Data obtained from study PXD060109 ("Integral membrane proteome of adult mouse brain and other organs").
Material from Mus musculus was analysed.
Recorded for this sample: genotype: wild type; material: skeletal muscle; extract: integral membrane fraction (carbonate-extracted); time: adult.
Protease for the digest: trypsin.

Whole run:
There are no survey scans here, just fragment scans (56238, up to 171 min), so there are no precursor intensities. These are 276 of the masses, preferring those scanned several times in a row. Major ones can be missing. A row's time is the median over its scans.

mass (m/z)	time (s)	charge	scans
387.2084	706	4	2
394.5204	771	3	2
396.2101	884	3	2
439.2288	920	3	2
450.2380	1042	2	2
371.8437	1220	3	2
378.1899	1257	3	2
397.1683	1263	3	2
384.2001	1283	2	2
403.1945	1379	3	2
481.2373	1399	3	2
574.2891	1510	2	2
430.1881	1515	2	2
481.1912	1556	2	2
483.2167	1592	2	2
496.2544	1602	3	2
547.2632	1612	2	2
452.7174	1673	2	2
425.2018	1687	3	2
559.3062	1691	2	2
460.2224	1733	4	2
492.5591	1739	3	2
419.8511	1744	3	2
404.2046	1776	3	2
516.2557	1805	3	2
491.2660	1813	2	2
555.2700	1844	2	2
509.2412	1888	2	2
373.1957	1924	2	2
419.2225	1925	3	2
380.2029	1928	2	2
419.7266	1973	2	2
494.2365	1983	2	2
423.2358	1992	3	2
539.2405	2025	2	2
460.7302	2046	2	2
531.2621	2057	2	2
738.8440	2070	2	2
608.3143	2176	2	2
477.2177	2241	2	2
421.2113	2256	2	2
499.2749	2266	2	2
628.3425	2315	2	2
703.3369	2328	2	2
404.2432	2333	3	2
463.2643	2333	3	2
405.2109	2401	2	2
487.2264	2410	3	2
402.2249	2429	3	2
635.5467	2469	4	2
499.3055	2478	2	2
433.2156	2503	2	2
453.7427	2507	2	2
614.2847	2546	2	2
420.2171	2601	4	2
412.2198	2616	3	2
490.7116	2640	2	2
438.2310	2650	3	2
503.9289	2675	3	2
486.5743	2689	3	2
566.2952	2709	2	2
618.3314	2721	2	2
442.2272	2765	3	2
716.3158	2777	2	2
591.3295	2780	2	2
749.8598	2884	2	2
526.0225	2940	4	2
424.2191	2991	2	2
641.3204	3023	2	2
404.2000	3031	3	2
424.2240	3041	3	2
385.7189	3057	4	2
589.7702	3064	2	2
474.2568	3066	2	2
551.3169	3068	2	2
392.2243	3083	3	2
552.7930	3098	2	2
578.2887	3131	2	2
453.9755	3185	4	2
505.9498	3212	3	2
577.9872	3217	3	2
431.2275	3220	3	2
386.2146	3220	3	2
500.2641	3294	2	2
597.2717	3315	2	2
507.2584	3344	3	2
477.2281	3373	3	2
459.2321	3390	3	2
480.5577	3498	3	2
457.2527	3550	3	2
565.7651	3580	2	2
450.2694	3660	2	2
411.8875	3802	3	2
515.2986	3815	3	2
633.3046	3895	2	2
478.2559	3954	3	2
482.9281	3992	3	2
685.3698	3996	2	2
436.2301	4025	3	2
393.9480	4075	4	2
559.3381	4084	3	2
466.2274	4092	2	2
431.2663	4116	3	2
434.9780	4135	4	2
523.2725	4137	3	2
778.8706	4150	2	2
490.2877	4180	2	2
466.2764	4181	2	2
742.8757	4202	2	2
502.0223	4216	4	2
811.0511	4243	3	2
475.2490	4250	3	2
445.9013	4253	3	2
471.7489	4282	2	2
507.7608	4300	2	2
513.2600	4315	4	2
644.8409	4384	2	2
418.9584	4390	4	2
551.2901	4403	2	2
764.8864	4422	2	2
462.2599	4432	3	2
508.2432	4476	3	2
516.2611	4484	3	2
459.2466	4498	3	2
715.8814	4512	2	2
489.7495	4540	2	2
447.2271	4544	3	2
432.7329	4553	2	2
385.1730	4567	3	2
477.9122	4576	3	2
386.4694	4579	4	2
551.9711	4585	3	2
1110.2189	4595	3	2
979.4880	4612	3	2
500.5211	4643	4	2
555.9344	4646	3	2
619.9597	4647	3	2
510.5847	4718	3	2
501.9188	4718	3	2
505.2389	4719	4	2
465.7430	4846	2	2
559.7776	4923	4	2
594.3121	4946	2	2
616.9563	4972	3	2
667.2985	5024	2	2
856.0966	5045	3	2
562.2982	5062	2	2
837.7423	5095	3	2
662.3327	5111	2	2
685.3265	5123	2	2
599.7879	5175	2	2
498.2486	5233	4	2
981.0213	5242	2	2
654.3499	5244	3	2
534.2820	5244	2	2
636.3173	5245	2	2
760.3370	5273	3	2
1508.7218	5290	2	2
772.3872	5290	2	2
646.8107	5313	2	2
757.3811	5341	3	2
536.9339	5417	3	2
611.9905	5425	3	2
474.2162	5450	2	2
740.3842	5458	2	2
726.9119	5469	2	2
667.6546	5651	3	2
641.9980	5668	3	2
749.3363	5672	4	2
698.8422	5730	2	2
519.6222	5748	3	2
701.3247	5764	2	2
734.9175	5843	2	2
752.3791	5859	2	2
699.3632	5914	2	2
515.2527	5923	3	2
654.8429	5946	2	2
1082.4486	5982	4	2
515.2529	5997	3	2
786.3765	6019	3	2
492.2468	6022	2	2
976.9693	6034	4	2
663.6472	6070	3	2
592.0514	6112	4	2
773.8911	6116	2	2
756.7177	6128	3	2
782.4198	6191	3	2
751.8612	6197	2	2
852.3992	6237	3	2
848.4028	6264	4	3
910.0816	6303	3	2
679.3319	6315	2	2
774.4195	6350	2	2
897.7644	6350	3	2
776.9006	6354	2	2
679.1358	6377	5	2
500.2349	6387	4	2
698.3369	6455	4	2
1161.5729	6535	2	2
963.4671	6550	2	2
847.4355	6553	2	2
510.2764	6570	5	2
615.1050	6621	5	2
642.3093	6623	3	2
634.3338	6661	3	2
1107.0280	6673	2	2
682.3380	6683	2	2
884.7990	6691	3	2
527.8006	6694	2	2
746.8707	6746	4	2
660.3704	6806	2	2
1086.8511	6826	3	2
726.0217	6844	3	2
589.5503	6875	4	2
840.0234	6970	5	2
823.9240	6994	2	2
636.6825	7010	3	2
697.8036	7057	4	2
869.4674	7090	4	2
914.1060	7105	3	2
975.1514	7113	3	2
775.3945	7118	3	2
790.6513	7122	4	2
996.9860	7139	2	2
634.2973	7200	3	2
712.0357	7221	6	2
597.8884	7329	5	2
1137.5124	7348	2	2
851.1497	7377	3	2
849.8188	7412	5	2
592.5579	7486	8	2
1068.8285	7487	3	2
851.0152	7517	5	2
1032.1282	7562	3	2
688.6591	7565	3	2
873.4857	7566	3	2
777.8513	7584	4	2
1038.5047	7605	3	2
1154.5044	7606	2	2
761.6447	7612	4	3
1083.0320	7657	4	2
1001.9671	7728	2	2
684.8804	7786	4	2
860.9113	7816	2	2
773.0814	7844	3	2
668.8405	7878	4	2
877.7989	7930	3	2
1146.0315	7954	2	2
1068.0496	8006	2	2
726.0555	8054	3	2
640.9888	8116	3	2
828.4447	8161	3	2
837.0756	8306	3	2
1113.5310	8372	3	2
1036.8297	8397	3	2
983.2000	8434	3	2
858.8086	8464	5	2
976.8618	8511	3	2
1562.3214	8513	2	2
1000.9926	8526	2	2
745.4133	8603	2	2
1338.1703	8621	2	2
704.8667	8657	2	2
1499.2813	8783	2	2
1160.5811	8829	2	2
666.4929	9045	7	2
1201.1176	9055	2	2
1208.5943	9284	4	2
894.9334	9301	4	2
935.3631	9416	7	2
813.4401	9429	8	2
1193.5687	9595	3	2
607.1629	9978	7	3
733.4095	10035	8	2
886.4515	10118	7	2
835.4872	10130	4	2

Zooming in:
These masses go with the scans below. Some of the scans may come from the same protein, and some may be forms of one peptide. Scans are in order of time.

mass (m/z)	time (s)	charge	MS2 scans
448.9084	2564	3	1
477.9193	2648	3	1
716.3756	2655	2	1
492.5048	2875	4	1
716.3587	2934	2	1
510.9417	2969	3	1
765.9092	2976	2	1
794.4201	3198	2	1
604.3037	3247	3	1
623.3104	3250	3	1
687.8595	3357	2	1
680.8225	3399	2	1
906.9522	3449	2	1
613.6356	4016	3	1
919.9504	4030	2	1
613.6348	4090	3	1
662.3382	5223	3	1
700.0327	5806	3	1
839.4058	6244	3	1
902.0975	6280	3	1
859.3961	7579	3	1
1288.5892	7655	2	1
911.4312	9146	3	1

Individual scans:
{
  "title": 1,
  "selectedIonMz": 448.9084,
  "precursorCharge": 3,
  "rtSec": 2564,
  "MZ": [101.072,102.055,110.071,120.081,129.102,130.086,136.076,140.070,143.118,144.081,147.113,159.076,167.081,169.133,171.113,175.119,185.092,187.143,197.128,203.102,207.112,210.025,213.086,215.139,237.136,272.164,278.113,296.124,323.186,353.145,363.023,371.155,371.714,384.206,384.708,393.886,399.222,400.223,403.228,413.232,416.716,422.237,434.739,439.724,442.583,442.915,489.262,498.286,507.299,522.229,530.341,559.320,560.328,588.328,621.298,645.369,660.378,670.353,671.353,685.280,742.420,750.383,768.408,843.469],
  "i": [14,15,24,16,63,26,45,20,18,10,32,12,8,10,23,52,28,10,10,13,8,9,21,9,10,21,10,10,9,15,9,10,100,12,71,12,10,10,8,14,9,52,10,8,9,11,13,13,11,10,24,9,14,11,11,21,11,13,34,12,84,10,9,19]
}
Leading candidate: ETTGLTPDQVKR
Posterior probability: 99%
Protein: Sarcoplasmic/endoplasmic reticulum calcium ATPase 1 (Atp2a1, Q8R429)
Marked peaks: 101.072 = Q immonium; 102.055 = a1; 175.119 = y1; 203.102 = a2; 213.086 = b2-H2O; 323.186 = y5++; 371.155 = b4-H2O; 371.714 = y6++; 413.232 = y7-H2O++; 422.237 = y7++; 498.286 = y9-H2O++; 530.341 = y4; 645.369 = y5; 742.420 = y6; 843.469 = y7

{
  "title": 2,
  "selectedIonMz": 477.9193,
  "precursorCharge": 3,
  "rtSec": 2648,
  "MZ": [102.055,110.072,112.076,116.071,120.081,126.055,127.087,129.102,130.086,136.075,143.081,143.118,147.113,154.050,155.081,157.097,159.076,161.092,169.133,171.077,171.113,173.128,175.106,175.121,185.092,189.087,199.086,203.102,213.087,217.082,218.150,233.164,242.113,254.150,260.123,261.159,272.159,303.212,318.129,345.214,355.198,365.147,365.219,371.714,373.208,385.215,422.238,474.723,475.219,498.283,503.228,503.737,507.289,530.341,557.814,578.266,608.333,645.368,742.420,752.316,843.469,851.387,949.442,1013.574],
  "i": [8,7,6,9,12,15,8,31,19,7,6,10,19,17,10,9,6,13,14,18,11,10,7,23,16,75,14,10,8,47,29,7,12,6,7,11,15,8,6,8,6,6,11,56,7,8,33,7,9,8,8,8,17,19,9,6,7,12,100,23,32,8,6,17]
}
Compared with scan 1, this peptide measures about 87.03 Da heavier. Recurring here: scan 1's y1, y4, y5, y6, y6++, y7 and y7++.
Leading candidate: SETTGLTPDQVKR
Posterior probability: 99%
Protein: Sarcoplasmic/endoplasmic reticulum calcium ATPase 1 (Atp2a1, Q8R429)
Marked peaks: 102.055 = E immonium; 143.118 = int(GL-CO); 159.076 = int(TG); 171.113 = int(GL); 175.106 = int(TT-CO); 175.121 = y1; 185.092 = int(PD-CO); 189.087 = a2; 203.102 = int(TT); 213.087 = int(PD); 217.082 = b2; 242.113 = int(TTG-H2O); 254.150 = int(TGL-H2O); 260.123 = int(TTG); 272.159 = int(TGL); 303.212 = y2; 318.129 = b3; 371.714 = y6++; 373.208 = int(TTGL); 422.238 = y7++; 498.283 = y9-H2O++; 507.289 = y9++; 530.341 = y4; 557.814 = y10++; 608.333 = y11++; 645.368 = y5; 742.420 = y6; 843.469 = y7; 1013.574 = y9

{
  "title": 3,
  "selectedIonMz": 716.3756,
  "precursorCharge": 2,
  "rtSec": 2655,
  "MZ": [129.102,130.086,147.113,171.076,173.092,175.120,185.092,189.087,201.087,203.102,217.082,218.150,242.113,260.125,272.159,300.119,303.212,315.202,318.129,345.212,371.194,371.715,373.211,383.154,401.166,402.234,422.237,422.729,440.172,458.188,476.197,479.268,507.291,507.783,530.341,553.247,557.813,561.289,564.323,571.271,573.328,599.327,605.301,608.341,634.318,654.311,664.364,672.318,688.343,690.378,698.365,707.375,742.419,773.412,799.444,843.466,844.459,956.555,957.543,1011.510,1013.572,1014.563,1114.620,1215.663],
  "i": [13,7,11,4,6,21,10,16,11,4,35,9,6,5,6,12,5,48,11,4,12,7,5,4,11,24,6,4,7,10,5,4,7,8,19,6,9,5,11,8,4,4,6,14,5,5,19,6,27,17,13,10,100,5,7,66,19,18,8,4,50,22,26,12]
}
Same neutral mass as scan 2, in a different charge state and at about the same time. Shared peaks include that scan's y6, y6++, y7, y7++, y9, y9++, y10++ and y11++.
Leading candidate: SETTGLTPDQVKR
Posterior probability: 99%
Protein: Sarcoplasmic/endoplasmic reticulum calcium ATPase 1 (Atp2a1, Q8R429)
Marked peaks: 175.120 = y1; 185.092 = int(TT-H2O); 189.087 = a2; 203.102 = int(TT); 217.082 = b2; 242.113 = int(TTG-H2O); 260.125 = int(TTG); 272.159 = int(TGL); 300.119 = b3-H2O; 303.212 = y2; 318.129 = b3; 371.715 = y6++; 401.166 = b4-H2O; 422.237 = y7++; 458.188 = b5-H2O; 476.197 = b5; 507.291 = y9++; 530.341 = y4; 557.813 = y10++; 571.271 = b6-H2O; 599.327 = y11-H2O++; 608.341 = y11++; 672.318 = b7-H2O; 707.375 = prec-H2O++; 742.419 = y6; 843.466 = y7; 956.555 = y8; 1013.572 = y9; 1114.620 = y10; 1215.663 = y11

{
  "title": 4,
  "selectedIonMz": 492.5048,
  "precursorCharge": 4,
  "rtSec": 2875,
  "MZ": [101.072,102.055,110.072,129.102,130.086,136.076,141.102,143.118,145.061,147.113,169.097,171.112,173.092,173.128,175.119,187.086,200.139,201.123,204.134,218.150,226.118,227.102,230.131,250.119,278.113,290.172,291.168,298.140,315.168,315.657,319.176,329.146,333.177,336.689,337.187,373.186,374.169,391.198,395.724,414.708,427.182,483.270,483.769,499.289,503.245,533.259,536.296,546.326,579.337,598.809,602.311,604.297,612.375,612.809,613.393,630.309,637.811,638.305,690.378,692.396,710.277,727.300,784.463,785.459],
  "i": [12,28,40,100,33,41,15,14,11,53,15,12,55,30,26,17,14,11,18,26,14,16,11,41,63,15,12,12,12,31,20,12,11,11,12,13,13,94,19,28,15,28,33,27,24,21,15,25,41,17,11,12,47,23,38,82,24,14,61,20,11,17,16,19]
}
Leading candidate: RHLEKYGPNELPAEEGK
Posterior probability: 99%
Protein: Sarcoplasmic/endoplasmic reticulum calcium ATPase 1 (Atp2a1, Q8R429)
Marked peaks: 102.055 = E immonium; 110.072 = H immonium; 129.102 = y1-H2O; 130.086 = y1-NH3; 136.076 = Y immonium; 147.113 = y1; 204.134 = y2; 298.140 = int(PAE); 315.168 = y3-H2O; 315.657 = y6++; 333.177 = y3; 427.182 = int(PAEE); 533.259 = y5; 536.296 = b4; 612.809 = b10++; 630.309 = y6

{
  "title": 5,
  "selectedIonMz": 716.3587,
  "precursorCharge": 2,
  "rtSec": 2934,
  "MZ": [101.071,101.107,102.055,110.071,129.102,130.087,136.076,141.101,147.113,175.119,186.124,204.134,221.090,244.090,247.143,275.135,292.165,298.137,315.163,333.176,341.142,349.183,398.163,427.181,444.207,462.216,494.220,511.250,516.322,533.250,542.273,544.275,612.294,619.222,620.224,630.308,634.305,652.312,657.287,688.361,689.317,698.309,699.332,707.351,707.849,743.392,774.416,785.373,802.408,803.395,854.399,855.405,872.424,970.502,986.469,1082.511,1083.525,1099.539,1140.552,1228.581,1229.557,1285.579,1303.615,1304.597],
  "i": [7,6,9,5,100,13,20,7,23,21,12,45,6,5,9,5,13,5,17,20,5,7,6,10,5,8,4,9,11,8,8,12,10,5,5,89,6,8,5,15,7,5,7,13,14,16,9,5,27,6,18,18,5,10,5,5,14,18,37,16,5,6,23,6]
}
Compared with scan 4, this peptide measures about 535.29 Da lighter. Shared peaks include scan 4's y1, y2, y3, y5 and y6.
Leading candidate: KYGPNELPAEEGK
Posterior probability: 99%
Protein: Sarcoplasmic/endoplasmic reticulum calcium ATPase 1 (Atp2a1, Q8R429)
Marked peaks: 101.107 = a1; 102.055 = E immonium; 129.102 = y1-H2O; 130.087 = y1-NH3; 136.076 = Y immonium; 147.113 = y1; 186.124 = y2-H2O; 204.134 = y2; 221.090 = int(YG); 244.090 = int(NE); 275.135 = b2-NH3; 292.165 = b2; 298.137 = int(PAE); 315.163 = y3-H2O; 333.176 = y3; 341.142 = int(PNE); 349.183 = b3; 398.163 = int(GPNE); 427.181 = int(PAEE); 444.207 = y4-H2O; 462.216 = y4; 533.250 = y5; 542.273 = y10++; 612.294 = y6-H2O; 630.308 = y6; 634.305 = b12-H2O++; 652.312 = y12++; 689.317 = b6; 707.351 = prec-H2O++; 707.849 = prec-NH3++; 743.392 = y7; 774.416 = a7; 785.373 = b7-NH3; 802.408 = b7; 855.405 = y8-NH3; 872.424 = y8; 970.502 = b9; 986.469 = y9; 1082.511 = b10-NH3; 1083.525 = y10; 1099.539 = b10; 1140.552 = y11; 1228.581 = b11; 1303.615 = y12

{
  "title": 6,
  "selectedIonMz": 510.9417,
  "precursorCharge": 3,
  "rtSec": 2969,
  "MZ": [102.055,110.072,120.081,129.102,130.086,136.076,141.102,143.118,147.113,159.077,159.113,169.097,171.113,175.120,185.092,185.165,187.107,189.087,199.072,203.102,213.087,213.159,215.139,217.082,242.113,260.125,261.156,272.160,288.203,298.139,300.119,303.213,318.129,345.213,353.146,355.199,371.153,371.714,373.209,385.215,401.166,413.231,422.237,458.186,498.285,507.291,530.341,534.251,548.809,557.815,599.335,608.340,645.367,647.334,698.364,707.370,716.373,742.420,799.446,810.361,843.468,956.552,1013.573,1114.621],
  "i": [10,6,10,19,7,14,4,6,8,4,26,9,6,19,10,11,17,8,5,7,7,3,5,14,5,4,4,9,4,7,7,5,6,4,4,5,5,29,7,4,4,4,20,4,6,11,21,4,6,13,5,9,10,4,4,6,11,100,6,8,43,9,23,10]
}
Compared with scan 3, this peptide measures about 99.07 Da heavier. Recurring here: scan 3's y7, y7++, y8, y9, y9++, y10, y10++ and y11++.
Leading candidate: VSETTGLTPDQVKR
Posterior probability: 99%
Protein: Sarcoplasmic/endoplasmic reticulum calcium ATPase 1 (Atp2a1, Q8R429)
Marked peaks: 102.055 = E immonium; 143.118 = int(GL-CO); 159.077 = int(TG); 159.113 = a2; 169.097 = b2-H2O; 171.113 = int(GL); 175.120 = y1; 185.092 = int(PD-CO); 187.107 = b2; 189.087 = int(SE-CO); 199.072 = int(SE-H2O); 203.102 = int(TT); 213.087 = int(PD); 215.139 = int(LT); 217.082 = int(SE); 242.113 = int(TTG-H2O); 260.125 = int(TTG); 272.160 = int(TGL); 298.139 = b3-H2O; 300.119 = int(SET-H2O); 303.213 = y2; 318.129 = int(SET); 371.714 = y6++; 373.209 = int(TTGL); 413.231 = y7-H2O++; 422.237 = y7++; 498.285 = y9-H2O++; 507.291 = y9++; 530.341 = y4; 548.809 = y10-H2O++; 557.815 = y10++; 599.335 = y11-H2O++; 608.340 = y11++; 645.367 = y5; 707.370 = y13-H2O++; 716.373 = y13++; 742.420 = y6; 843.468 = y7; 956.552 = y8; 1013.573 = y9; 1114.621 = y10

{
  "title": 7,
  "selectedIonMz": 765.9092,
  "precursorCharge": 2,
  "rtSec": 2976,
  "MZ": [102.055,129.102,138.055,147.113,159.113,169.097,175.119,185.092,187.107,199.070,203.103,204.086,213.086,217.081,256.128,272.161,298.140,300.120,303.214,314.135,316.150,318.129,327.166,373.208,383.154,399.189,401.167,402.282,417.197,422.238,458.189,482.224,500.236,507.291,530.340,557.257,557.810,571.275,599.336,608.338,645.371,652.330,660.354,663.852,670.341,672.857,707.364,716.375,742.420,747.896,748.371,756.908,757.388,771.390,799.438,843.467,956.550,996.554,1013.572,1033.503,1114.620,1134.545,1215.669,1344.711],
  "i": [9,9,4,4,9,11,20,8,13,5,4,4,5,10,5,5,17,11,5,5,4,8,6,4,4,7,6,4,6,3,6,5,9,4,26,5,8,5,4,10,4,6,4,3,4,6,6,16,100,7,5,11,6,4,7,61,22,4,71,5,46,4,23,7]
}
Same neutral mass as scan 6, at another charge and at about the same time. Shared peaks include that scan's y7++, y8, y9, y9++, y10, y10++, y11++ and y13++.
Leading candidate: VSETTGLTPDQVKR
Posterior probability: 99%
Protein: Sarcoplasmic/endoplasmic reticulum calcium ATPase 1 (Atp2a1, Q8R429)
Marked peaks: 102.055 = E immonium; 159.113 = a2; 169.097 = b2-H2O; 175.119 = y1; 185.092 = int(PD-CO); 187.107 = b2; 199.070 = int(SE-H2O); 203.103 = int(TT); 213.086 = int(PD); 217.081 = int(SE); 272.161 = int(TGL); 298.140 = b3-H2O; 300.120 = int(SET-H2O); 303.214 = y2; 314.135 = int(TPD); 316.150 = b3; 318.129 = int(SET); 373.208 = int(TTGL); 399.189 = b4-H2O; 402.282 = y3; 417.197 = b4; 422.238 = y7++; 500.236 = b5-H2O; 507.291 = y9++; 530.340 = y4; 557.257 = b6-H2O; 557.810 = y10++; 599.336 = y11-H2O++; 608.338 = y11++; 645.371 = y5; 663.852 = y12-H2O++; 670.341 = b7-H2O; 672.857 = y12++; 707.364 = y13-H2O++; 716.375 = y13++; 742.420 = y6; 756.908 = prec-H2O++; 771.390 = b8-H2O; 843.467 = y7; 956.550 = y8; 996.554 = y9-NH3; 1013.572 = y9; 1114.620 = y10; 1215.669 = y11; 1344.711 = y12

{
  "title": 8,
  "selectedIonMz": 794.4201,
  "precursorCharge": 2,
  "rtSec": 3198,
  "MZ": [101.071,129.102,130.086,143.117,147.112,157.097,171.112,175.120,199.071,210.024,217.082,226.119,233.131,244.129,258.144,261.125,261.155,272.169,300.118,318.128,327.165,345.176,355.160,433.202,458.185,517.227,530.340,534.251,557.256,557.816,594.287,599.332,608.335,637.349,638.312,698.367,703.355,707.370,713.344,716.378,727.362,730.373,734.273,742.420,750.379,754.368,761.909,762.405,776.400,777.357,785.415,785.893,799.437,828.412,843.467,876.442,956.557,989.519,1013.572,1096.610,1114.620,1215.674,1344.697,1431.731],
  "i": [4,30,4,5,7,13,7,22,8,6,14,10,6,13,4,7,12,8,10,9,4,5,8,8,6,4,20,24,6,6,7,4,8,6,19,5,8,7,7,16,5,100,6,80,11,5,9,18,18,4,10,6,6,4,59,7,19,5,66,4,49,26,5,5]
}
Compared with scan 7, this peptide measures about 57.02 Da heavier. The peaks in common include that scan's y8, y9, y10, y10++, y11, y11++, y12 and y13++. Moved by the same mass: scan 7's b2 to 244.129 (b3 here).
Leading candidate: GVSETTGLTPDQVKR
Posterior probability: 99%
Protein: Sarcoplasmic/endoplasmic reticulum calcium ATPase 1 (Atp2a1, Q8R429)
Marked peaks: 101.071 = Q immonium; 129.102 = a2; 143.117 = int(GL-CO); 157.097 = b2; 171.112 = int(GL); 175.120 = y1; 199.071 = int(SE-H2O); 217.082 = int(SE); 226.119 = b3-H2O; 244.129 = b3; 300.118 = int(SET-H2O); 318.128 = int(SET); 355.160 = b4-H2O; 530.340 = y4; 557.256 = b6-H2O; 557.816 = y10++; 599.332 = y11-H2O++; 608.335 = y11++; 698.367 = b14-H2O++; 707.370 = b14++; 716.378 = y13++; 727.362 = b8-H2O; 742.420 = y6; 785.415 = prec-H2O++; 785.893 = prec-NH3++; 828.412 = b9-H2O; 843.467 = y7; 956.557 = y8; 1013.572 = y9; 1096.610 = y10-H2O; 1114.620 = y10; 1215.674 = y11; 1344.697 = y12; 1431.731 = y13

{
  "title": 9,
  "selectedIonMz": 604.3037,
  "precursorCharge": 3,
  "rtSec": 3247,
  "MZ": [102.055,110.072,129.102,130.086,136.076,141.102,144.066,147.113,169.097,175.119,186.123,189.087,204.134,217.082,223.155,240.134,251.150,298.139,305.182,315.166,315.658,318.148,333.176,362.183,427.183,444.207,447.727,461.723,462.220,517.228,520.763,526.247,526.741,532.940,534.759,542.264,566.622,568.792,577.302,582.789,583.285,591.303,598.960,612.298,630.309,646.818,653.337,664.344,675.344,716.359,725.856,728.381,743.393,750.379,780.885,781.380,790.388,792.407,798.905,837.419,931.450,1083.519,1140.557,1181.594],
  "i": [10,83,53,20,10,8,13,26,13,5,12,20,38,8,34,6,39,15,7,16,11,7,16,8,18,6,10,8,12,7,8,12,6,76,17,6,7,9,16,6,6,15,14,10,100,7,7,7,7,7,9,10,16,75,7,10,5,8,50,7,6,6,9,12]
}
Relative to scan 4, this peptide measures about 156.10 Da lighter. Recurring here: that scan's y1, y2, y3, y6 and y6++. Shifted by that mass, divided by the ion's charge: scan 4's b10++ to 534.759 (b9++ here).
Leading candidate: HLEKYGPNELPAEEGK
Posterior probability: 99%
Protein: Sarcoplasmic/endoplasmic reticulum calcium ATPase 1 (Atp2a1, Q8R429)
Marked peaks: 102.055 = E immonium; 110.072 = H immonium; 129.102 = y1-H2O; 130.086 = y1-NH3; 136.076 = Y immonium; 141.102 = int(PA-CO); 147.113 = y1; 169.097 = int(PA); 186.123 = y2-H2O; 204.134 = y2; 223.155 = a2; 251.150 = b2; 298.139 = int(PAE); 315.166 = y3-H2O; 315.658 = y6++; 333.176 = y3; 362.183 = b3-H2O; 427.183 = int(PAEE); 444.207 = y4-H2O; 461.723 = b8-NH3++; 462.220 = y4; 526.247 = b9-NH3++; 534.759 = b9++; 542.264 = y10++; 582.789 = b10-NH3++; 583.285 = b10-NH3++ iso1; 591.303 = b10++; 612.298 = y6-H2O; 630.309 = y6; 653.337 = b5-H2O; 675.344 = b12++; 716.359 = y13++; 743.393 = y7; 780.885 = y14++; 781.380 = y14++ iso1; 837.419 = y15++; 1140.557 = y11; 1181.594 = b10

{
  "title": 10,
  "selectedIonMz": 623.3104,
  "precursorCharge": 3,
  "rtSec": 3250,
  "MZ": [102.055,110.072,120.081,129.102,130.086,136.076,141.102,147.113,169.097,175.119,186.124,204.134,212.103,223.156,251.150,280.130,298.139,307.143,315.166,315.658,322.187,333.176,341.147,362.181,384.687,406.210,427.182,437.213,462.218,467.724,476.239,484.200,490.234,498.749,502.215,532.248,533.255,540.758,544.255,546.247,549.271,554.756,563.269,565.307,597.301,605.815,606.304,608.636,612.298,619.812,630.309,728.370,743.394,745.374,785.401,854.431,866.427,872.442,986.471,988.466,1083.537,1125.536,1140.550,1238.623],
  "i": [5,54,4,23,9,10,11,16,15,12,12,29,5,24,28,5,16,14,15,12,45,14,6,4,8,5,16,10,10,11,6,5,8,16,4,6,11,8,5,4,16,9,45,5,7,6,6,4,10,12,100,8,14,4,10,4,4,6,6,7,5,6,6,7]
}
Leading candidate: HLEK[Carbamidomethyl]YGPNELPAEEGK
Posterior probability: 50%
Close rivals: HLE[Carbamidomethyl]KYGPNELPAEEGK (25%)
Protein: Sarcoplasmic/endoplasmic reticulum calcium ATPase 1 (Atp2a1, Q8R429), if the peptide is right
Marked peaks under the best match: 102.055 = E immonium; 110.072 = H immonium; 129.102 = y1-H2O; 130.086 = y1-NH3; 136.076 = Y immonium; 141.102 = int(PA-CO); 147.113 = y1; 169.097 = int(PA); 186.124 = y2-H2O; 204.134 = y2; 212.103 = int(PN); 223.156 = a2; 251.150 = b2; 280.130 = int(PAE-H2O); 298.139 = int(PAE); 307.143 = y6-NH3++; 315.166 = y3-H2O; 315.658 = y6++; 333.176 = y3; 341.147 = int(PNE); 362.181 = b3-H2O; 384.687 = b6-NH3++; 406.210 = int(K[Carbamidomethyl]YG); 427.182 = int(PAEE); 462.218 = y4; 484.200 = int(PAEEG); 490.234 = b8-NH3++; 498.749 = b8++; 533.255 = y5; 554.756 = b9-NH3++; 563.269 = b9++; 565.307 = b4; 612.298 = y6-H2O; 619.812 = b10++; 630.309 = y6; 728.370 = b5; 743.394 = y7; 785.401 = b6; 854.431 = y8-H2O; 872.442 = y8; 986.471 = y9; 1083.537 = y10; 1125.536 = b9; 1140.550 = y11; 1238.623 = b10

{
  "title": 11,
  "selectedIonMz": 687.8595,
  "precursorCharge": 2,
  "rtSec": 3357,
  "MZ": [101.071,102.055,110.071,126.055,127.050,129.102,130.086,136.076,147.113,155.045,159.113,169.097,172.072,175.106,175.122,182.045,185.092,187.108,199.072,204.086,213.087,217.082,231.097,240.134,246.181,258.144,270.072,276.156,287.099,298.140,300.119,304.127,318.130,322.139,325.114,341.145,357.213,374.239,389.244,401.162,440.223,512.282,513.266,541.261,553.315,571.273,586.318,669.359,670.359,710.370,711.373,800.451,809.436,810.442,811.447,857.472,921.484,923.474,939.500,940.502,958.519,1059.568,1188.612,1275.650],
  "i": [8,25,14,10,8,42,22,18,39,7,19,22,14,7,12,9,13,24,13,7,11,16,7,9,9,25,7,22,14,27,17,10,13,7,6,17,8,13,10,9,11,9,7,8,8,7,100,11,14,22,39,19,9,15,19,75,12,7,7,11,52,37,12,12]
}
Against scan 6, the neutral mass is about 156.10 Da lighter. The peaks in common include scan 6's b2. Shifted by that mass: that scan's y2 to 147.113 (y1 here), y4 to 374.239 (y3 here), y6 to 586.318 (y5 here), y8 to 800.451 (y7 here), y9 to 857.472 (y8 here).
Leading candidate: VSETTGLTPDQVK
Posterior probability: 99%
Protein: Sarcoplasmic/endoplasmic reticulum calcium ATPase 1 (Atp2a1, Q8R429)
Marked peaks: 101.071 = Q immonium; 102.055 = E immonium; 129.102 = y1-H2O; 130.086 = y1-NH3; 147.113 = y1; 159.113 = a2; 169.097 = b2-H2O; 185.092 = int(PD-CO); 187.108 = b2; 199.072 = int(SE-H2O); 213.087 = int(PD); 217.082 = int(SE); 231.097 = int(ET); 246.181 = y2; 298.140 = b3-H2O; 300.119 = int(SET-H2O); 318.130 = int(SET); 341.145 = int(PDQ); 357.213 = y3-NH3; 374.239 = y3; 586.318 = y5; 669.359 = y6-H2O; 800.451 = y7; 857.472 = y8; 940.502 = y9-H2O; 958.519 = y9; 1059.568 = y10; 1188.612 = y11; 1275.650 = y12

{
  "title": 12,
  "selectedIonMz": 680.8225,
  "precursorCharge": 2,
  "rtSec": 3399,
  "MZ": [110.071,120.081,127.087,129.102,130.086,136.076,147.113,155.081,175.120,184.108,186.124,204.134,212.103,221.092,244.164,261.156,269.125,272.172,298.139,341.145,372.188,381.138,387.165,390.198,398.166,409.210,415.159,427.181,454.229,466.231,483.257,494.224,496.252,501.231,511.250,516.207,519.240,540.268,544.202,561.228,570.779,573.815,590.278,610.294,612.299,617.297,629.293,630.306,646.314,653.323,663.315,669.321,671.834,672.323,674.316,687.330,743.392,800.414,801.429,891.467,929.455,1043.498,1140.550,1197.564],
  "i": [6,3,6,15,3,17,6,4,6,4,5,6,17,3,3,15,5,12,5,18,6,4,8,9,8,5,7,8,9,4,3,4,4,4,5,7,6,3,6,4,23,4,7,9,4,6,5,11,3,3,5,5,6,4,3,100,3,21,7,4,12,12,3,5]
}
Against scan 5, this peptide measures about 71.07 Da lighter. Recurring here: scan 5's y1 and y2. Moved by the same mass: that scan's b2 to 221.092.
Leading candidate: YGPNELPAEE[Carbamidomethyl]GK
Posterior probability: 70%
Protein: Sarcoplasmic/endoplasmic reticulum calcium ATPase 1 (Atp2a1, Q8R429), if the peptide is right
Marked peaks: 127.087 = int(GP-CO); 129.102 = y1-H2O; 130.086 = y1-NH3; 136.076 = Y immonium; 147.113 = y1; 155.081 = int(GP); 184.108 = int(PN-CO); 186.124 = y2-H2O; 204.134 = y2; 212.103 = int(PN); 221.092 = b2; 269.125 = int(GPN); 298.139 = int(PAE); 341.145 = int(PNE); 372.188 = y3-H2O; 390.198 = y3; 398.166 = int(GPNE); 415.159 = b4-NH3; 454.229 = int(PNEL); 501.231 = y4-H2O; 519.240 = y4; 544.202 = b5-NH3; 561.228 = b5; 570.779 = y10++; 590.278 = y5; 646.314 = a6; 669.321 = y6-H2O; 674.316 = b6; 687.330 = y6; 800.414 = y7; 929.455 = y8; 1043.498 = y9; 1140.550 = y10; 1197.564 = y11

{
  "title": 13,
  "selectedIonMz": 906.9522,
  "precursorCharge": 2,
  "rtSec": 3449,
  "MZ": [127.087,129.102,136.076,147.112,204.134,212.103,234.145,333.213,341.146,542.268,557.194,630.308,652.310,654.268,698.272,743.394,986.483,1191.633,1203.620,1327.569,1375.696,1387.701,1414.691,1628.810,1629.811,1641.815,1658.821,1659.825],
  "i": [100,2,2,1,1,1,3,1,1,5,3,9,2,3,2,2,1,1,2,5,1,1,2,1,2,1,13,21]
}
Leading candidate: HLEKYGPNELPAEEGK as its M+2 isotope
Posterior probability: 90%
Protein: Sarcoplasmic/endoplasmic reticulum calcium ATPase 1 (Atp2a1, Q8R429)
Marked peaks: 129.102 = y1-H2O; 136.076 = Y immonium; 147.112 = y1; 204.134 = y2; 542.268 = y10++; 630.308 = y6; 652.310 = y12++; 743.394 = y7; 986.483 = y9; 1414.691 = y13-NH3

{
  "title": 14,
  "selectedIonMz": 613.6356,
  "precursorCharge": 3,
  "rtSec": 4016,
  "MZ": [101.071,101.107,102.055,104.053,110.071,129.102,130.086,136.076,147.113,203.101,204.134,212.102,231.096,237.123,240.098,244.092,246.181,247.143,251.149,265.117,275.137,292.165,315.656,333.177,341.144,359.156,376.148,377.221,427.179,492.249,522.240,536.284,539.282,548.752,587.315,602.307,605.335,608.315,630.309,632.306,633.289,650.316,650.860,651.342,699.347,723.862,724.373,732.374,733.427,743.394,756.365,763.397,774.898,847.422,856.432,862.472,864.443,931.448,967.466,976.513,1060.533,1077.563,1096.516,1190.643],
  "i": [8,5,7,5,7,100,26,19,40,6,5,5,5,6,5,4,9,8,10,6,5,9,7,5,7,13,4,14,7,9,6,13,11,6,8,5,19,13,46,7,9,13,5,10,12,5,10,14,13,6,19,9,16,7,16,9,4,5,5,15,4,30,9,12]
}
Compared with scan 9, the neutral mass is about 28.00 Da heavier. Shared peaks include that scan's b2, y1, y2, y3, y6, y6++ and y7. Shifted by that mass, divided by the ion's charge: that scan's b9++ to 548.752.
Leading candidate: HLEK[Formyl]YGPNELPAEEGK
Posterior probability: 60%
Close rivals: [Formyl]-HLEKYGPNELPAEEGK (25%)
Protein: Sarcoplasmic/endoplasmic reticulum calcium ATPase 1 (Atp2a1, Q8R429)
Marked peaks under the best match: 101.107 = K immonium; 102.055 = E immonium; 110.071 = H immonium; 129.102 = y1-H2O; 130.086 = y1-NH3; 136.076 = Y immonium; 147.113 = y1; 204.134 = y2; 251.149 = b2; 315.656 = y6++; 333.177 = y3; 341.144 = int(PNE); 427.179 = int(PAEE); 536.284 = b4; 548.752 = b9++; 630.309 = y6; 699.347 = b5; 743.394 = y7; 756.365 = b6; 967.466 = b8; 1096.516 = b9

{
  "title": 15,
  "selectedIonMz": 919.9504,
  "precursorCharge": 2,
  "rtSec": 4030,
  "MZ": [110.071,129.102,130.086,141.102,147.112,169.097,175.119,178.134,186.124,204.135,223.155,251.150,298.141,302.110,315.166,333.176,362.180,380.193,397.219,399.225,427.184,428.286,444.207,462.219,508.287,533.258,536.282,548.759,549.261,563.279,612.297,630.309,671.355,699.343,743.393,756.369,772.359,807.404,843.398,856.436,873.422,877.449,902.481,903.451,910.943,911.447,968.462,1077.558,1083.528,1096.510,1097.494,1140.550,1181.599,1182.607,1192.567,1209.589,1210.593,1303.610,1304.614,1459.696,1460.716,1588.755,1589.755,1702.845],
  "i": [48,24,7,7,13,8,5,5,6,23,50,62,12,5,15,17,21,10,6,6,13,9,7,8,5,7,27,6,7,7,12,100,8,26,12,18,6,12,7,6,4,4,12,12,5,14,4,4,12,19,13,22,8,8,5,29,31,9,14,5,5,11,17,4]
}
Relative to scan 9, this peptide measures about 28.00 Da heavier. The peaks in common include that scan's b2, y1, y2, y3, y4, y6, y7 and y11. Shifted by that mass, divided by the ion's charge: scan 9's b9++ to 548.759, b10 to 1209.589.
Leading candidate: HLEK[Formyl]YGPNELPAEEGK
Posterior probability: 90%
Protein: Sarcoplasmic/endoplasmic reticulum calcium ATPase 1 (Atp2a1, Q8R429)
Marked peaks: 110.071 = H immonium; 129.102 = y1-H2O; 130.086 = y1-NH3; 141.102 = int(PA-CO); 147.112 = y1; 169.097 = int(PA); 186.124 = y2-H2O; 204.135 = y2; 223.155 = a2; 251.150 = b2; 298.141 = int(PAE); 315.166 = y3-H2O; 333.176 = y3; 362.180 = b3-H2O; 380.193 = b3; 399.225 = int(LEK[Formyl]); 427.184 = int(PAEE); 444.207 = y4-H2O; 462.219 = y4; 508.287 = a4; 533.258 = y5; 536.282 = b4; 548.759 = b9++; 549.261 = b9++ iso1; 612.297 = y6-H2O; 630.309 = y6; 699.343 = b5; 743.393 = y7; 756.369 = b6; 910.943 = prec-H2O++; 968.462 = y9-H2O; 1083.528 = y10; 1096.510 = b9; 1140.550 = y11; 1181.599 = a10; 1182.607 = a10 iso1; 1192.567 = b10-NH3; 1209.589 = b10; 1210.593 = b10 iso1; 1303.610 = y12; 1304.614 = y12 iso1; 1459.696 = y13; 1588.755 = y14; 1589.755 = y14 iso1

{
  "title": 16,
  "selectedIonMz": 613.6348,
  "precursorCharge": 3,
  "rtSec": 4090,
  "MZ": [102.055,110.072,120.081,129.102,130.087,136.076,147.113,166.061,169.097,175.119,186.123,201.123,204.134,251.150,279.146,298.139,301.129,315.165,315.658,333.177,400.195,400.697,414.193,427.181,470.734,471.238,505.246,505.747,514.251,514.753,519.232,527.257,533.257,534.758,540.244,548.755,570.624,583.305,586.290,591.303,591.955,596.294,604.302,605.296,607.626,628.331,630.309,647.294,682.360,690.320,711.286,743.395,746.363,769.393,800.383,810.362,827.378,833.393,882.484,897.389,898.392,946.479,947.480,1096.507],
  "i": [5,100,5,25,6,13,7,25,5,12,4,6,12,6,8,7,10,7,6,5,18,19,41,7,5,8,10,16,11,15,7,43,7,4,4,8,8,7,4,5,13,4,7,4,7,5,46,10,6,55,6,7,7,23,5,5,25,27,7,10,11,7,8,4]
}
The same neutral mass as scan 15, at another charge. A modification may sit on another residue here, which would move the fragments between the two sites. Shared peaks include that scan's b9, b9++, y1, y2, y3, y5, y6 and y7.
Leading candidate: [Formyl]-HLEKYGPNELPAEEGK
Posterior probability: 75%
Protein: Sarcoplasmic/endoplasmic reticulum calcium ATPase 1 (Atp2a1, Q8R429), if the peptide is right
Marked peaks: 102.055 = E immonium; 110.072 = H immonium; 129.102 = y1-H2O; 130.087 = y1-NH3; 136.076 = Y immonium; 147.113 = y1; 166.061 = b1; 186.123 = y2-H2O; 204.134 = y2; 251.150 = a2; 279.146 = b2; 298.139 = int(PAE); 315.165 = y3-H2O; 315.658 = y6++; 333.177 = y3; 427.181 = int(PAEE); 533.257 = y5; 540.244 = b9-NH3++; 548.755 = b9++; 596.294 = b10-H2O++; 605.296 = b10++; 607.626 = prec-H2O+++; 630.309 = y6; 743.395 = y7; 1096.507 = b9

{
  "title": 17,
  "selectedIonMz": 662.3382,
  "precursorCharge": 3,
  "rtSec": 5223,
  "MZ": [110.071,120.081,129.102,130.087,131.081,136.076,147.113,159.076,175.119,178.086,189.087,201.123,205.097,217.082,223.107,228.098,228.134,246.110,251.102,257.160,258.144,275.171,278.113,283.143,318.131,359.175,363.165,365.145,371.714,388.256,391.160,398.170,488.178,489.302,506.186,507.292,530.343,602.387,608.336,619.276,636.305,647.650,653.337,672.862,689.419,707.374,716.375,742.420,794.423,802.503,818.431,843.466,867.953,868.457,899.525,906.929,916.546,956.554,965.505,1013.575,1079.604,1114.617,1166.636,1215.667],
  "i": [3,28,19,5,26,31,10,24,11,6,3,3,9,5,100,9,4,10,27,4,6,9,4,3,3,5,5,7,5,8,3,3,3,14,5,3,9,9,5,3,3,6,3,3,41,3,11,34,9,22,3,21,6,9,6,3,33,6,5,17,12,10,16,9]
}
Against scan 8, the neutral mass is about 397.17 Da heavier. The peaks in common include scan 8's y6, y7, y8, y9, y10, y11, y11++ and y13++.
Leading candidate: SYFGVSETTGLTPDQVKR
Posterior probability: 99%
Protein: Sarcoplasmic/endoplasmic reticulum calcium ATPase 1 (Atp2a1, Q8R429)
Marked peaks: 120.081 = F immonium; 131.081 = int(TG-CO); 136.076 = Y immonium; 159.076 = int(TG); 175.119 = y1; 189.087 = int(SE-CO); 205.097 = int(FG); 217.082 = int(SE); 223.107 = a2; 228.134 = int(QV); 251.102 = b2; 257.160 = y4-NH3++; 318.131 = int(SET); 371.714 = y6++; 398.170 = b3; 507.292 = y9++; 530.343 = y4; 608.336 = y11++; 672.862 = y12++; 707.374 = y13-H2O++; 716.375 = y13++; 742.420 = y6; 794.423 = y15++; 843.466 = y7; 867.953 = y16++; 868.457 = y16++ iso1; 956.554 = y8; 1013.575 = y9; 1114.617 = y10; 1215.667 = y11

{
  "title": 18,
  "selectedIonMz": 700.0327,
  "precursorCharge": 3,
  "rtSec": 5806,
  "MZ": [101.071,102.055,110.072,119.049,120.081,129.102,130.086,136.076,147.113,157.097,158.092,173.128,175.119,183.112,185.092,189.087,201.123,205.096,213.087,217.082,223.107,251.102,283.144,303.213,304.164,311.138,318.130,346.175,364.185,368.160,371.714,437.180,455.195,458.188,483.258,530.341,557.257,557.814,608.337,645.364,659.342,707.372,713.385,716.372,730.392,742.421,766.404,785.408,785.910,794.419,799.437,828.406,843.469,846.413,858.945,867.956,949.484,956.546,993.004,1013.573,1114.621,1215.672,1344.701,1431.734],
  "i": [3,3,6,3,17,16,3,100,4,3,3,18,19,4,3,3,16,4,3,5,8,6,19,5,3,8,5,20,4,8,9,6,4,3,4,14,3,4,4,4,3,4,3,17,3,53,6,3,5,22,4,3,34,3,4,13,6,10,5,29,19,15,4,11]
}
Against scan 17, the neutral mass is about 113.08 Da heavier. Shared peaks include scan 17's y8, y9, y10, y11, y11++, y13++, y15++ and y16++. Shifted by that mass: that scan's b2 to 364.185 (b3 here).
Leading candidate: LSYFGVSETTGLTPDQVKR
Posterior probability: 99%
Protein: Sarcoplasmic/endoplasmic reticulum calcium ATPase 1 (Atp2a1, Q8R429)
Marked peaks: 101.071 = Q immonium; 102.055 = E immonium; 120.081 = F immonium; 129.102 = int(GV-CO); 136.076 = Y immonium; 157.097 = int(GV); 158.092 = y1-NH3; 173.128 = a2; 175.119 = y1; 183.112 = b2-H2O; 185.092 = int(PD-CO); 189.087 = int(SE-CO); 201.123 = b2; 205.096 = int(FG); 213.087 = int(PD); 217.082 = int(SE); 223.107 = int(SY-CO); 251.102 = int(SY); 283.144 = int(YF-CO); 303.213 = y2; 304.164 = int(FGV); 311.138 = int(YF); 318.130 = int(SET); 346.175 = b3-H2O; 364.185 = b3; 368.160 = int(YFG); 371.714 = y6++; 455.195 = int(SYFG); 530.341 = y4; 557.814 = y10++; 608.337 = y11++; 645.364 = y5; 707.372 = y13-H2O++; 716.372 = y13++; 742.421 = y6; 785.408 = y15-H2O++; 785.910 = y15-NH3++; 794.419 = y15++; 843.469 = y7; 858.945 = y16-H2O++; 867.956 = y16++; 949.484 = y17++; 956.546 = y8; 993.004 = y18++; 1013.573 = y9; 1114.621 = y10; 1215.672 = y11; 1344.701 = y12; 1431.734 = y13

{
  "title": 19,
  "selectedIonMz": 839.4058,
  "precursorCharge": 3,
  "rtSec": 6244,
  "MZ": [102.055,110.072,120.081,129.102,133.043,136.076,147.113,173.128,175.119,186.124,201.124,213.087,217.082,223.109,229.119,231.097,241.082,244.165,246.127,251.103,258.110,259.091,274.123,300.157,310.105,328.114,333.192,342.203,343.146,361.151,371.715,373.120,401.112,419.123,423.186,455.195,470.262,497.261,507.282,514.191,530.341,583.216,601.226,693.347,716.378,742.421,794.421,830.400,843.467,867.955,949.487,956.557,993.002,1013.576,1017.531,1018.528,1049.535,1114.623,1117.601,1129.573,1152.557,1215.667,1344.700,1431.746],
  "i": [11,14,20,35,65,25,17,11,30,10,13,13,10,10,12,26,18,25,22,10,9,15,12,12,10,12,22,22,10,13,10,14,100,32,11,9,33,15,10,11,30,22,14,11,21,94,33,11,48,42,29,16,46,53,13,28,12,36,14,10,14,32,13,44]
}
Compared with scan 18, the neutral mass is about 418.12 Da heavier. Shared peaks include that scan's y11, y12, y13, y13++, y15++, y16++, y17++ and y18++.
Leading candidate: EEC[Carbamidomethyl]LSYFGVSETTGLTPDQVKR
Posterior probability: 99%
Protein: Sarcoplasmic/endoplasmic reticulum calcium ATPase 1 (Atp2a1, Q8R429)
Marked peaks: 102.055 = a1; 120.081 = F immonium; 133.043 = C(cam) immonium; 136.076 = Y immonium; 173.128 = int(LS-CO); 175.119 = y1; 201.124 = int(LS); 213.087 = int(PD); 217.082 = int(SE); 223.109 = int(SY-CO); 231.097 = a2; 241.082 = b2-H2O; 246.127 = int(C[Carbamidomethyl]L-CO); 251.103 = int(SY); 259.091 = b2; 274.123 = int(C[Carbamidomethyl]L); 343.146 = int(C[Carbamidomethyl]LS-H2O); 361.151 = int(C[Carbamidomethyl]LS); 371.715 = y6++; 401.112 = b3-H2O; 419.123 = b3; 455.195 = int(SYFG); 470.262 = y8-NH3++; 514.191 = b4-H2O; 530.341 = y4; 601.226 = b5-H2O; 716.378 = y13++; 742.421 = y6; 794.421 = y15++; 843.467 = y7; 867.955 = y16++; 949.487 = y17++; 956.557 = y8; 993.002 = y18++; 1013.576 = y9; 1049.535 = y19++; 1114.623 = y10; 1215.667 = y11; 1344.700 = y12; 1431.746 = y13

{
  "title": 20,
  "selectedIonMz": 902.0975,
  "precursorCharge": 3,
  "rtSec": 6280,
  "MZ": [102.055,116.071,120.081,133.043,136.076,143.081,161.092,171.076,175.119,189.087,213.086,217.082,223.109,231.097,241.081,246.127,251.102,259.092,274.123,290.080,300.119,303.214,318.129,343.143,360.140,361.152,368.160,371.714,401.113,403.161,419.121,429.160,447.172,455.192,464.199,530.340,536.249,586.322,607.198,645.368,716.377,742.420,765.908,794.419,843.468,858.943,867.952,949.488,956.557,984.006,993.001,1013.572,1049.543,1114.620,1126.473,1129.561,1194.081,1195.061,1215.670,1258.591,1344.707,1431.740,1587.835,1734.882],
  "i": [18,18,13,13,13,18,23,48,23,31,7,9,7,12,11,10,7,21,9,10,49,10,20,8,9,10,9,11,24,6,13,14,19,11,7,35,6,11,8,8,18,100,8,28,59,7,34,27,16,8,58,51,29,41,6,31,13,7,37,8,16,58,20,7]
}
Compared with scan 19, this peptide measures about 188.08 Da heavier. Shared peaks include scan 19's y12, y13, y13++, y15++, y16++, y17++, y18++ and y19++. Moved by the same mass: that scan's b2 to 447.172 (b4 here), b3 to 607.198 (b5 here).
Leading candidate: STEEC[Carbamidomethyl]LSYFGVSETTGLTPDQVKR
Posterior probability: 99%
Protein: Sarcoplasmic/endoplasmic reticulum calcium ATPase 1 (Atp2a1, Q8R429)
Marked peaks: 102.055 = E immonium; 120.081 = F immonium; 133.043 = C(cam) immonium; 136.076 = Y immonium; 161.092 = a2; 171.076 = b2-H2O; 175.119 = y1; 189.087 = b2; 213.086 = int(PD); 217.082 = int(SE); 223.109 = int(SY-CO); 231.097 = int(TE); 241.081 = int(EE-H2O); 246.127 = int(C[Carbamidomethyl]L-CO); 251.102 = int(SY); 259.092 = int(EE); 274.123 = int(C[Carbamidomethyl]L); 290.080 = int(EC[Carbamidomethyl]); 300.119 = b3-H2O; 303.214 = y2; 318.129 = b3; 343.143 = int(C[Carbamidomethyl]LS-H2O); 360.140 = int(TEE); 361.152 = int(C[Carbamidomethyl]LS); 368.160 = int(YFG); 371.714 = y6++; 401.113 = int(EEC[Carbamidomethyl]-H2O); 403.161 = int(EC[Carbamidomethyl]L); 419.121 = int(EEC[Carbamidomethyl]); 429.160 = b4-H2O; 447.172 = b4; 455.192 = int(SYFG); 530.340 = y4; 607.198 = b5; 645.368 = y5; 716.377 = y13++; 742.420 = y6; 765.908 = y14++; 794.419 = y15++; 843.468 = y7; 858.943 = y16-H2O++; 867.952 = y16++; 949.488 = y17++; 956.557 = y8; 993.001 = y18++; 1013.572 = y9; 1049.543 = y19++; 1114.620 = y10; 1129.561 = y20++; 1194.081 = y21++; 1215.670 = y11; 1258.591 = y22++; 1344.707 = y12; 1431.740 = y13; 1587.835 = y15

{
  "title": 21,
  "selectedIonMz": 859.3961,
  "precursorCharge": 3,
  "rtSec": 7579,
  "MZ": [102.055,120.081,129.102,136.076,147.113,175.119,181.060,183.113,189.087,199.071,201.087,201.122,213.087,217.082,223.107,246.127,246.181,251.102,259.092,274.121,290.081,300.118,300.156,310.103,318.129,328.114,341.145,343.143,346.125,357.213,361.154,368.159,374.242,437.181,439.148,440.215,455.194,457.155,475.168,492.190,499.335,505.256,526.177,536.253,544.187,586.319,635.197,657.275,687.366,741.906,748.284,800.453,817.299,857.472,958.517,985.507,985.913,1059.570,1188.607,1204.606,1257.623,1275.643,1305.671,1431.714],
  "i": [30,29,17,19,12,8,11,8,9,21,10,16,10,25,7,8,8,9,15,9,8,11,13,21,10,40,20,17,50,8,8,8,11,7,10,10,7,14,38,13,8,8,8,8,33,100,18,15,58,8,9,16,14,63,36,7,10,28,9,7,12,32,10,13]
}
Against scan 11, the neutral mass is about 1201.46 Da heavier. Recurring here: scan 11's y3, y5, y7, y8, y9, y10, y11 and y12.
Leading candidate: [Formyl]-STEEC[Carbamidomethyl]LSYFGVSETTGLTPDQVK
Posterior probability: 85%
Protein: Sarcoplasmic/endoplasmic reticulum calcium ATPase 1 (Atp2a1, Q8R429)
Marked peaks: 102.055 = E immonium; 120.081 = F immonium; 129.102 = y1-H2O; 136.076 = Y immonium; 147.113 = y1; 183.113 = int(LS-H2O); 189.087 = a2; 199.071 = b2-H2O; 201.122 = int(LS); 213.087 = int(PD); 217.082 = b2; 223.107 = int(SY-CO); 246.127 = int(C[Carbamidomethyl]L-CO); 246.181 = y2; 251.102 = int(SY); 259.092 = int(EE); 274.121 = int(C[Carbamidomethyl]L); 290.081 = int(EC[Carbamidomethyl]); 318.129 = a3; 328.114 = b3-H2O; 341.145 = int(PDQ); 343.143 = int(C[Carbamidomethyl]LS-H2O); 346.125 = b3; 357.213 = y3-NH3; 361.154 = int(C[Carbamidomethyl]LS); 368.159 = int(YFG); 374.242 = y3; 440.215 = int(PDQV); 455.194 = int(SYFG); 457.155 = b4-H2O; 475.168 = b4; 586.319 = y5; 635.197 = b5; 687.366 = y6; 748.284 = b6; 800.453 = y7; 817.299 = b7-H2O; 857.472 = y8; 958.517 = y9; 1059.570 = y10; 1188.607 = y11; 1257.623 = y12-H2O; 1275.643 = y12

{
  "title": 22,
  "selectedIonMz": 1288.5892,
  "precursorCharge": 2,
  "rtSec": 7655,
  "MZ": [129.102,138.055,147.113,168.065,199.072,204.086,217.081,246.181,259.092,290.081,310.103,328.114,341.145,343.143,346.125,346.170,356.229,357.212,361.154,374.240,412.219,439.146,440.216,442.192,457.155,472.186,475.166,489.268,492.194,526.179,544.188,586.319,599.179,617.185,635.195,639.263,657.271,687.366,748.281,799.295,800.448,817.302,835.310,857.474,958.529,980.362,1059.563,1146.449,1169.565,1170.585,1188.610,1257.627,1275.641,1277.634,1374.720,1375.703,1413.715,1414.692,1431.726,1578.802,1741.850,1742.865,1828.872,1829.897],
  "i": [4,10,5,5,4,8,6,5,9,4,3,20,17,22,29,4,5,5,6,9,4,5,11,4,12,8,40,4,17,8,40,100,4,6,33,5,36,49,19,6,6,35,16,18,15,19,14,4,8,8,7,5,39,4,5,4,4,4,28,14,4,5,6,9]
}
Same neutral mass as scan 21, at another charge. Recurring here: scan 21's y5, y6, y7, y8, y9, y10, y11 and y12.
Leading candidate: [Formyl]-STEEC[Carbamidomethyl]LSYFGVSETTGLTPDQVK
Posterior probability: 80%
Close rivals: S[Formyl]TEEC[Carbamidomethyl]LSYFGVSETTGLTPDQVK (5%)
Protein: Sarcoplasmic/endoplasmic reticulum calcium ATPase 1 (Atp2a1, Q8R429)
Marked peaks under the best match: 129.102 = y1-H2O; 147.113 = y1; 199.072 = b2-H2O; 217.081 = b2; 246.181 = y2; 259.092 = int(EE); 290.081 = int(EC[Carbamidomethyl]); 328.114 = b3-H2O; 341.145 = int(PDQ); 343.143 = int(C[Carbamidomethyl]LS-H2O); 346.125 = b3; 356.229 = y3-H2O; 357.212 = y3-NH3; 361.154 = int(C[Carbamidomethyl]LS); 374.240 = y3; 440.216 = int(PDQV); 442.192 = int(TPDQ); 457.155 = b4-H2O; 475.166 = b4; 489.268 = y4; 586.319 = y5; 617.185 = b5-H2O; 635.195 = b5; 687.366 = y6; 748.281 = b6; 800.448 = y7; 817.302 = b7-H2O; 835.310 = b7; 857.474 = y8; 958.529 = y9; 980.362 = b8-H2O; 1059.563 = y10; 1170.585 = y11-H2O; 1188.610 = y11; 1257.627 = y12-H2O; 1275.641 = y12; 1374.720 = y13; 1413.715 = y14-H2O; 1414.692 = y14-NH3; 1431.726 = y14; 1578.802 = y15; 1741.850 = y16; 1742.865 = y16 iso1; 1828.872 = y17

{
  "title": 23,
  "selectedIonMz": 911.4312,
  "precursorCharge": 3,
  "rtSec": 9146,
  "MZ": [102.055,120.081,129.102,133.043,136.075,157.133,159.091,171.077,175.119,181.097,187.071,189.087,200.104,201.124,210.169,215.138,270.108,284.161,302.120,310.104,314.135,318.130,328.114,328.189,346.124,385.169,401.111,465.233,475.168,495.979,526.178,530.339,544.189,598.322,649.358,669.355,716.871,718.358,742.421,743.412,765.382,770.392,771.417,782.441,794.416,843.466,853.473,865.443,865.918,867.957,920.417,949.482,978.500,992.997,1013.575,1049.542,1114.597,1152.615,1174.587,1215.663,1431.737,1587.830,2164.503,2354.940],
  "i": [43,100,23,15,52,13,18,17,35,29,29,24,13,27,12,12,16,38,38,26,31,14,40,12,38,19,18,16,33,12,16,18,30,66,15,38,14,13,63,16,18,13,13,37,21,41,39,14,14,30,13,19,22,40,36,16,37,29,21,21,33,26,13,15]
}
Leading candidate: [Formyl]-STEEC[Carbamidomethyl]LSYFGVSETTGLTPDQVKR
Posterior probability: 30%
Close rivals: S[Formyl]TEEC[Carbamidomethyl]LSYFGVSETTGLTPDQVKR (5%)
Protein: Sarcoplasmic/endoplasmic reticulum calcium ATPase 1 (Atp2a1, Q8R429), if the peptide is right
Marked peaks under the best match: 102.055 = E immonium; 120.081 = F immonium; 133.043 = C(cam) immonium; 136.075 = Y immonium; 175.119 = y1; 189.087 = a2; 201.124 = int(LS); 215.138 = int(LT); 314.135 = int(TPD); 318.130 = a3; 328.114 = b3-H2O; 346.124 = b3; 475.168 = b4; 530.339 = y4; 742.421 = y6; 794.416 = y15++; 843.466 = y7; 867.957 = y16++; 949.482 = y17++; 992.997 = y18++; 1013.575 = y9; 1049.542 = y19++; 1215.663 = y11; 1431.737 = y13; 1587.830 = y15

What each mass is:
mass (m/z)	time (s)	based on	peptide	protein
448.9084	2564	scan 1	ETTGLTPDQVKR	Atp2a1
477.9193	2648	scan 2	SETTGLTPDQVKR	Atp2a1
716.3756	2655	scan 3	SETTGLTPDQVKR	Atp2a1
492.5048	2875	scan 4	RHLEKYGPNELPAEEGK	Atp2a1
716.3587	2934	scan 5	KYGPNELPAEEGK	Atp2a1
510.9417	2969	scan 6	VSETTGLTPDQVKR	Atp2a1
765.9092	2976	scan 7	VSETTGLTPDQVKR	Atp2a1
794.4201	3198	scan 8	GVSETTGLTPDQVKR	Atp2a1
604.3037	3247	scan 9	HLEKYGPNELPAEEGK	Atp2a1
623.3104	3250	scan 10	HLEK[Carbamidomethyl]YGPNELPAEEGK (only a guess)	Atp2a1, if the peptide is right
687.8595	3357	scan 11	VSETTGLTPDQVK	Atp2a1
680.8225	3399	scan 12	YGPNELPAEE[Carbamidomethyl]GK (uncertain)	Atp2a1, if the peptide is right
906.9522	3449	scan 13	HLEKYGPNELPAEEGK as its M+2 isotope	Atp2a1
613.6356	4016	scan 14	HLEK[Formyl]YGPNELPAEEGK (site uncertain)	Atp2a1
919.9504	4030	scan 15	HLEK[Formyl]YGPNELPAEEGK	Atp2a1
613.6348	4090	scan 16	[Formyl]-HLEKYGPNELPAEEGK (uncertain)	Atp2a1, if the peptide is right
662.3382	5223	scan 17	SYFGVSETTGLTPDQVKR	Atp2a1
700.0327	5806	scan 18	LSYFGVSETTGLTPDQVKR	Atp2a1
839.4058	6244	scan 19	EEC[Carbamidomethyl]LSYFGVSETTGLTPDQVKR	Atp2a1
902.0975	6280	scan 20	STEEC[Carbamidomethyl]LSYFGVSETTGLTPDQVKR	Atp2a1
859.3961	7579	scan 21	[Formyl]-STEEC[Carbamidomethyl]LSYFGVSETTGLTPDQVK	Atp2a1
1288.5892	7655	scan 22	[Formyl]-STEEC[Carbamidomethyl]LSYFGVSETTGLTPDQVK (site uncertain)	Atp2a1
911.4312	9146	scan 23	[Formyl]-STEEC[Carbamidomethyl]LSYFGVSETTGLTPDQVKR (only a guess)	Atp2a1, if the peptide is right

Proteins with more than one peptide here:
- Scans 1, 2, 3, 4, 5, 6, 7, 8, 9, 11, 13, 14, 15, 17, 18, 19, 20, 21 and 22: 13 peptides of Sarcoplasmic/endoplasmic reticulum calcium ATPase 1 (Atp2a1, Q8R429). These scans cover residues 8-47 of its 994 residues. Scans 10, 12, 16 and 23 may belong here too.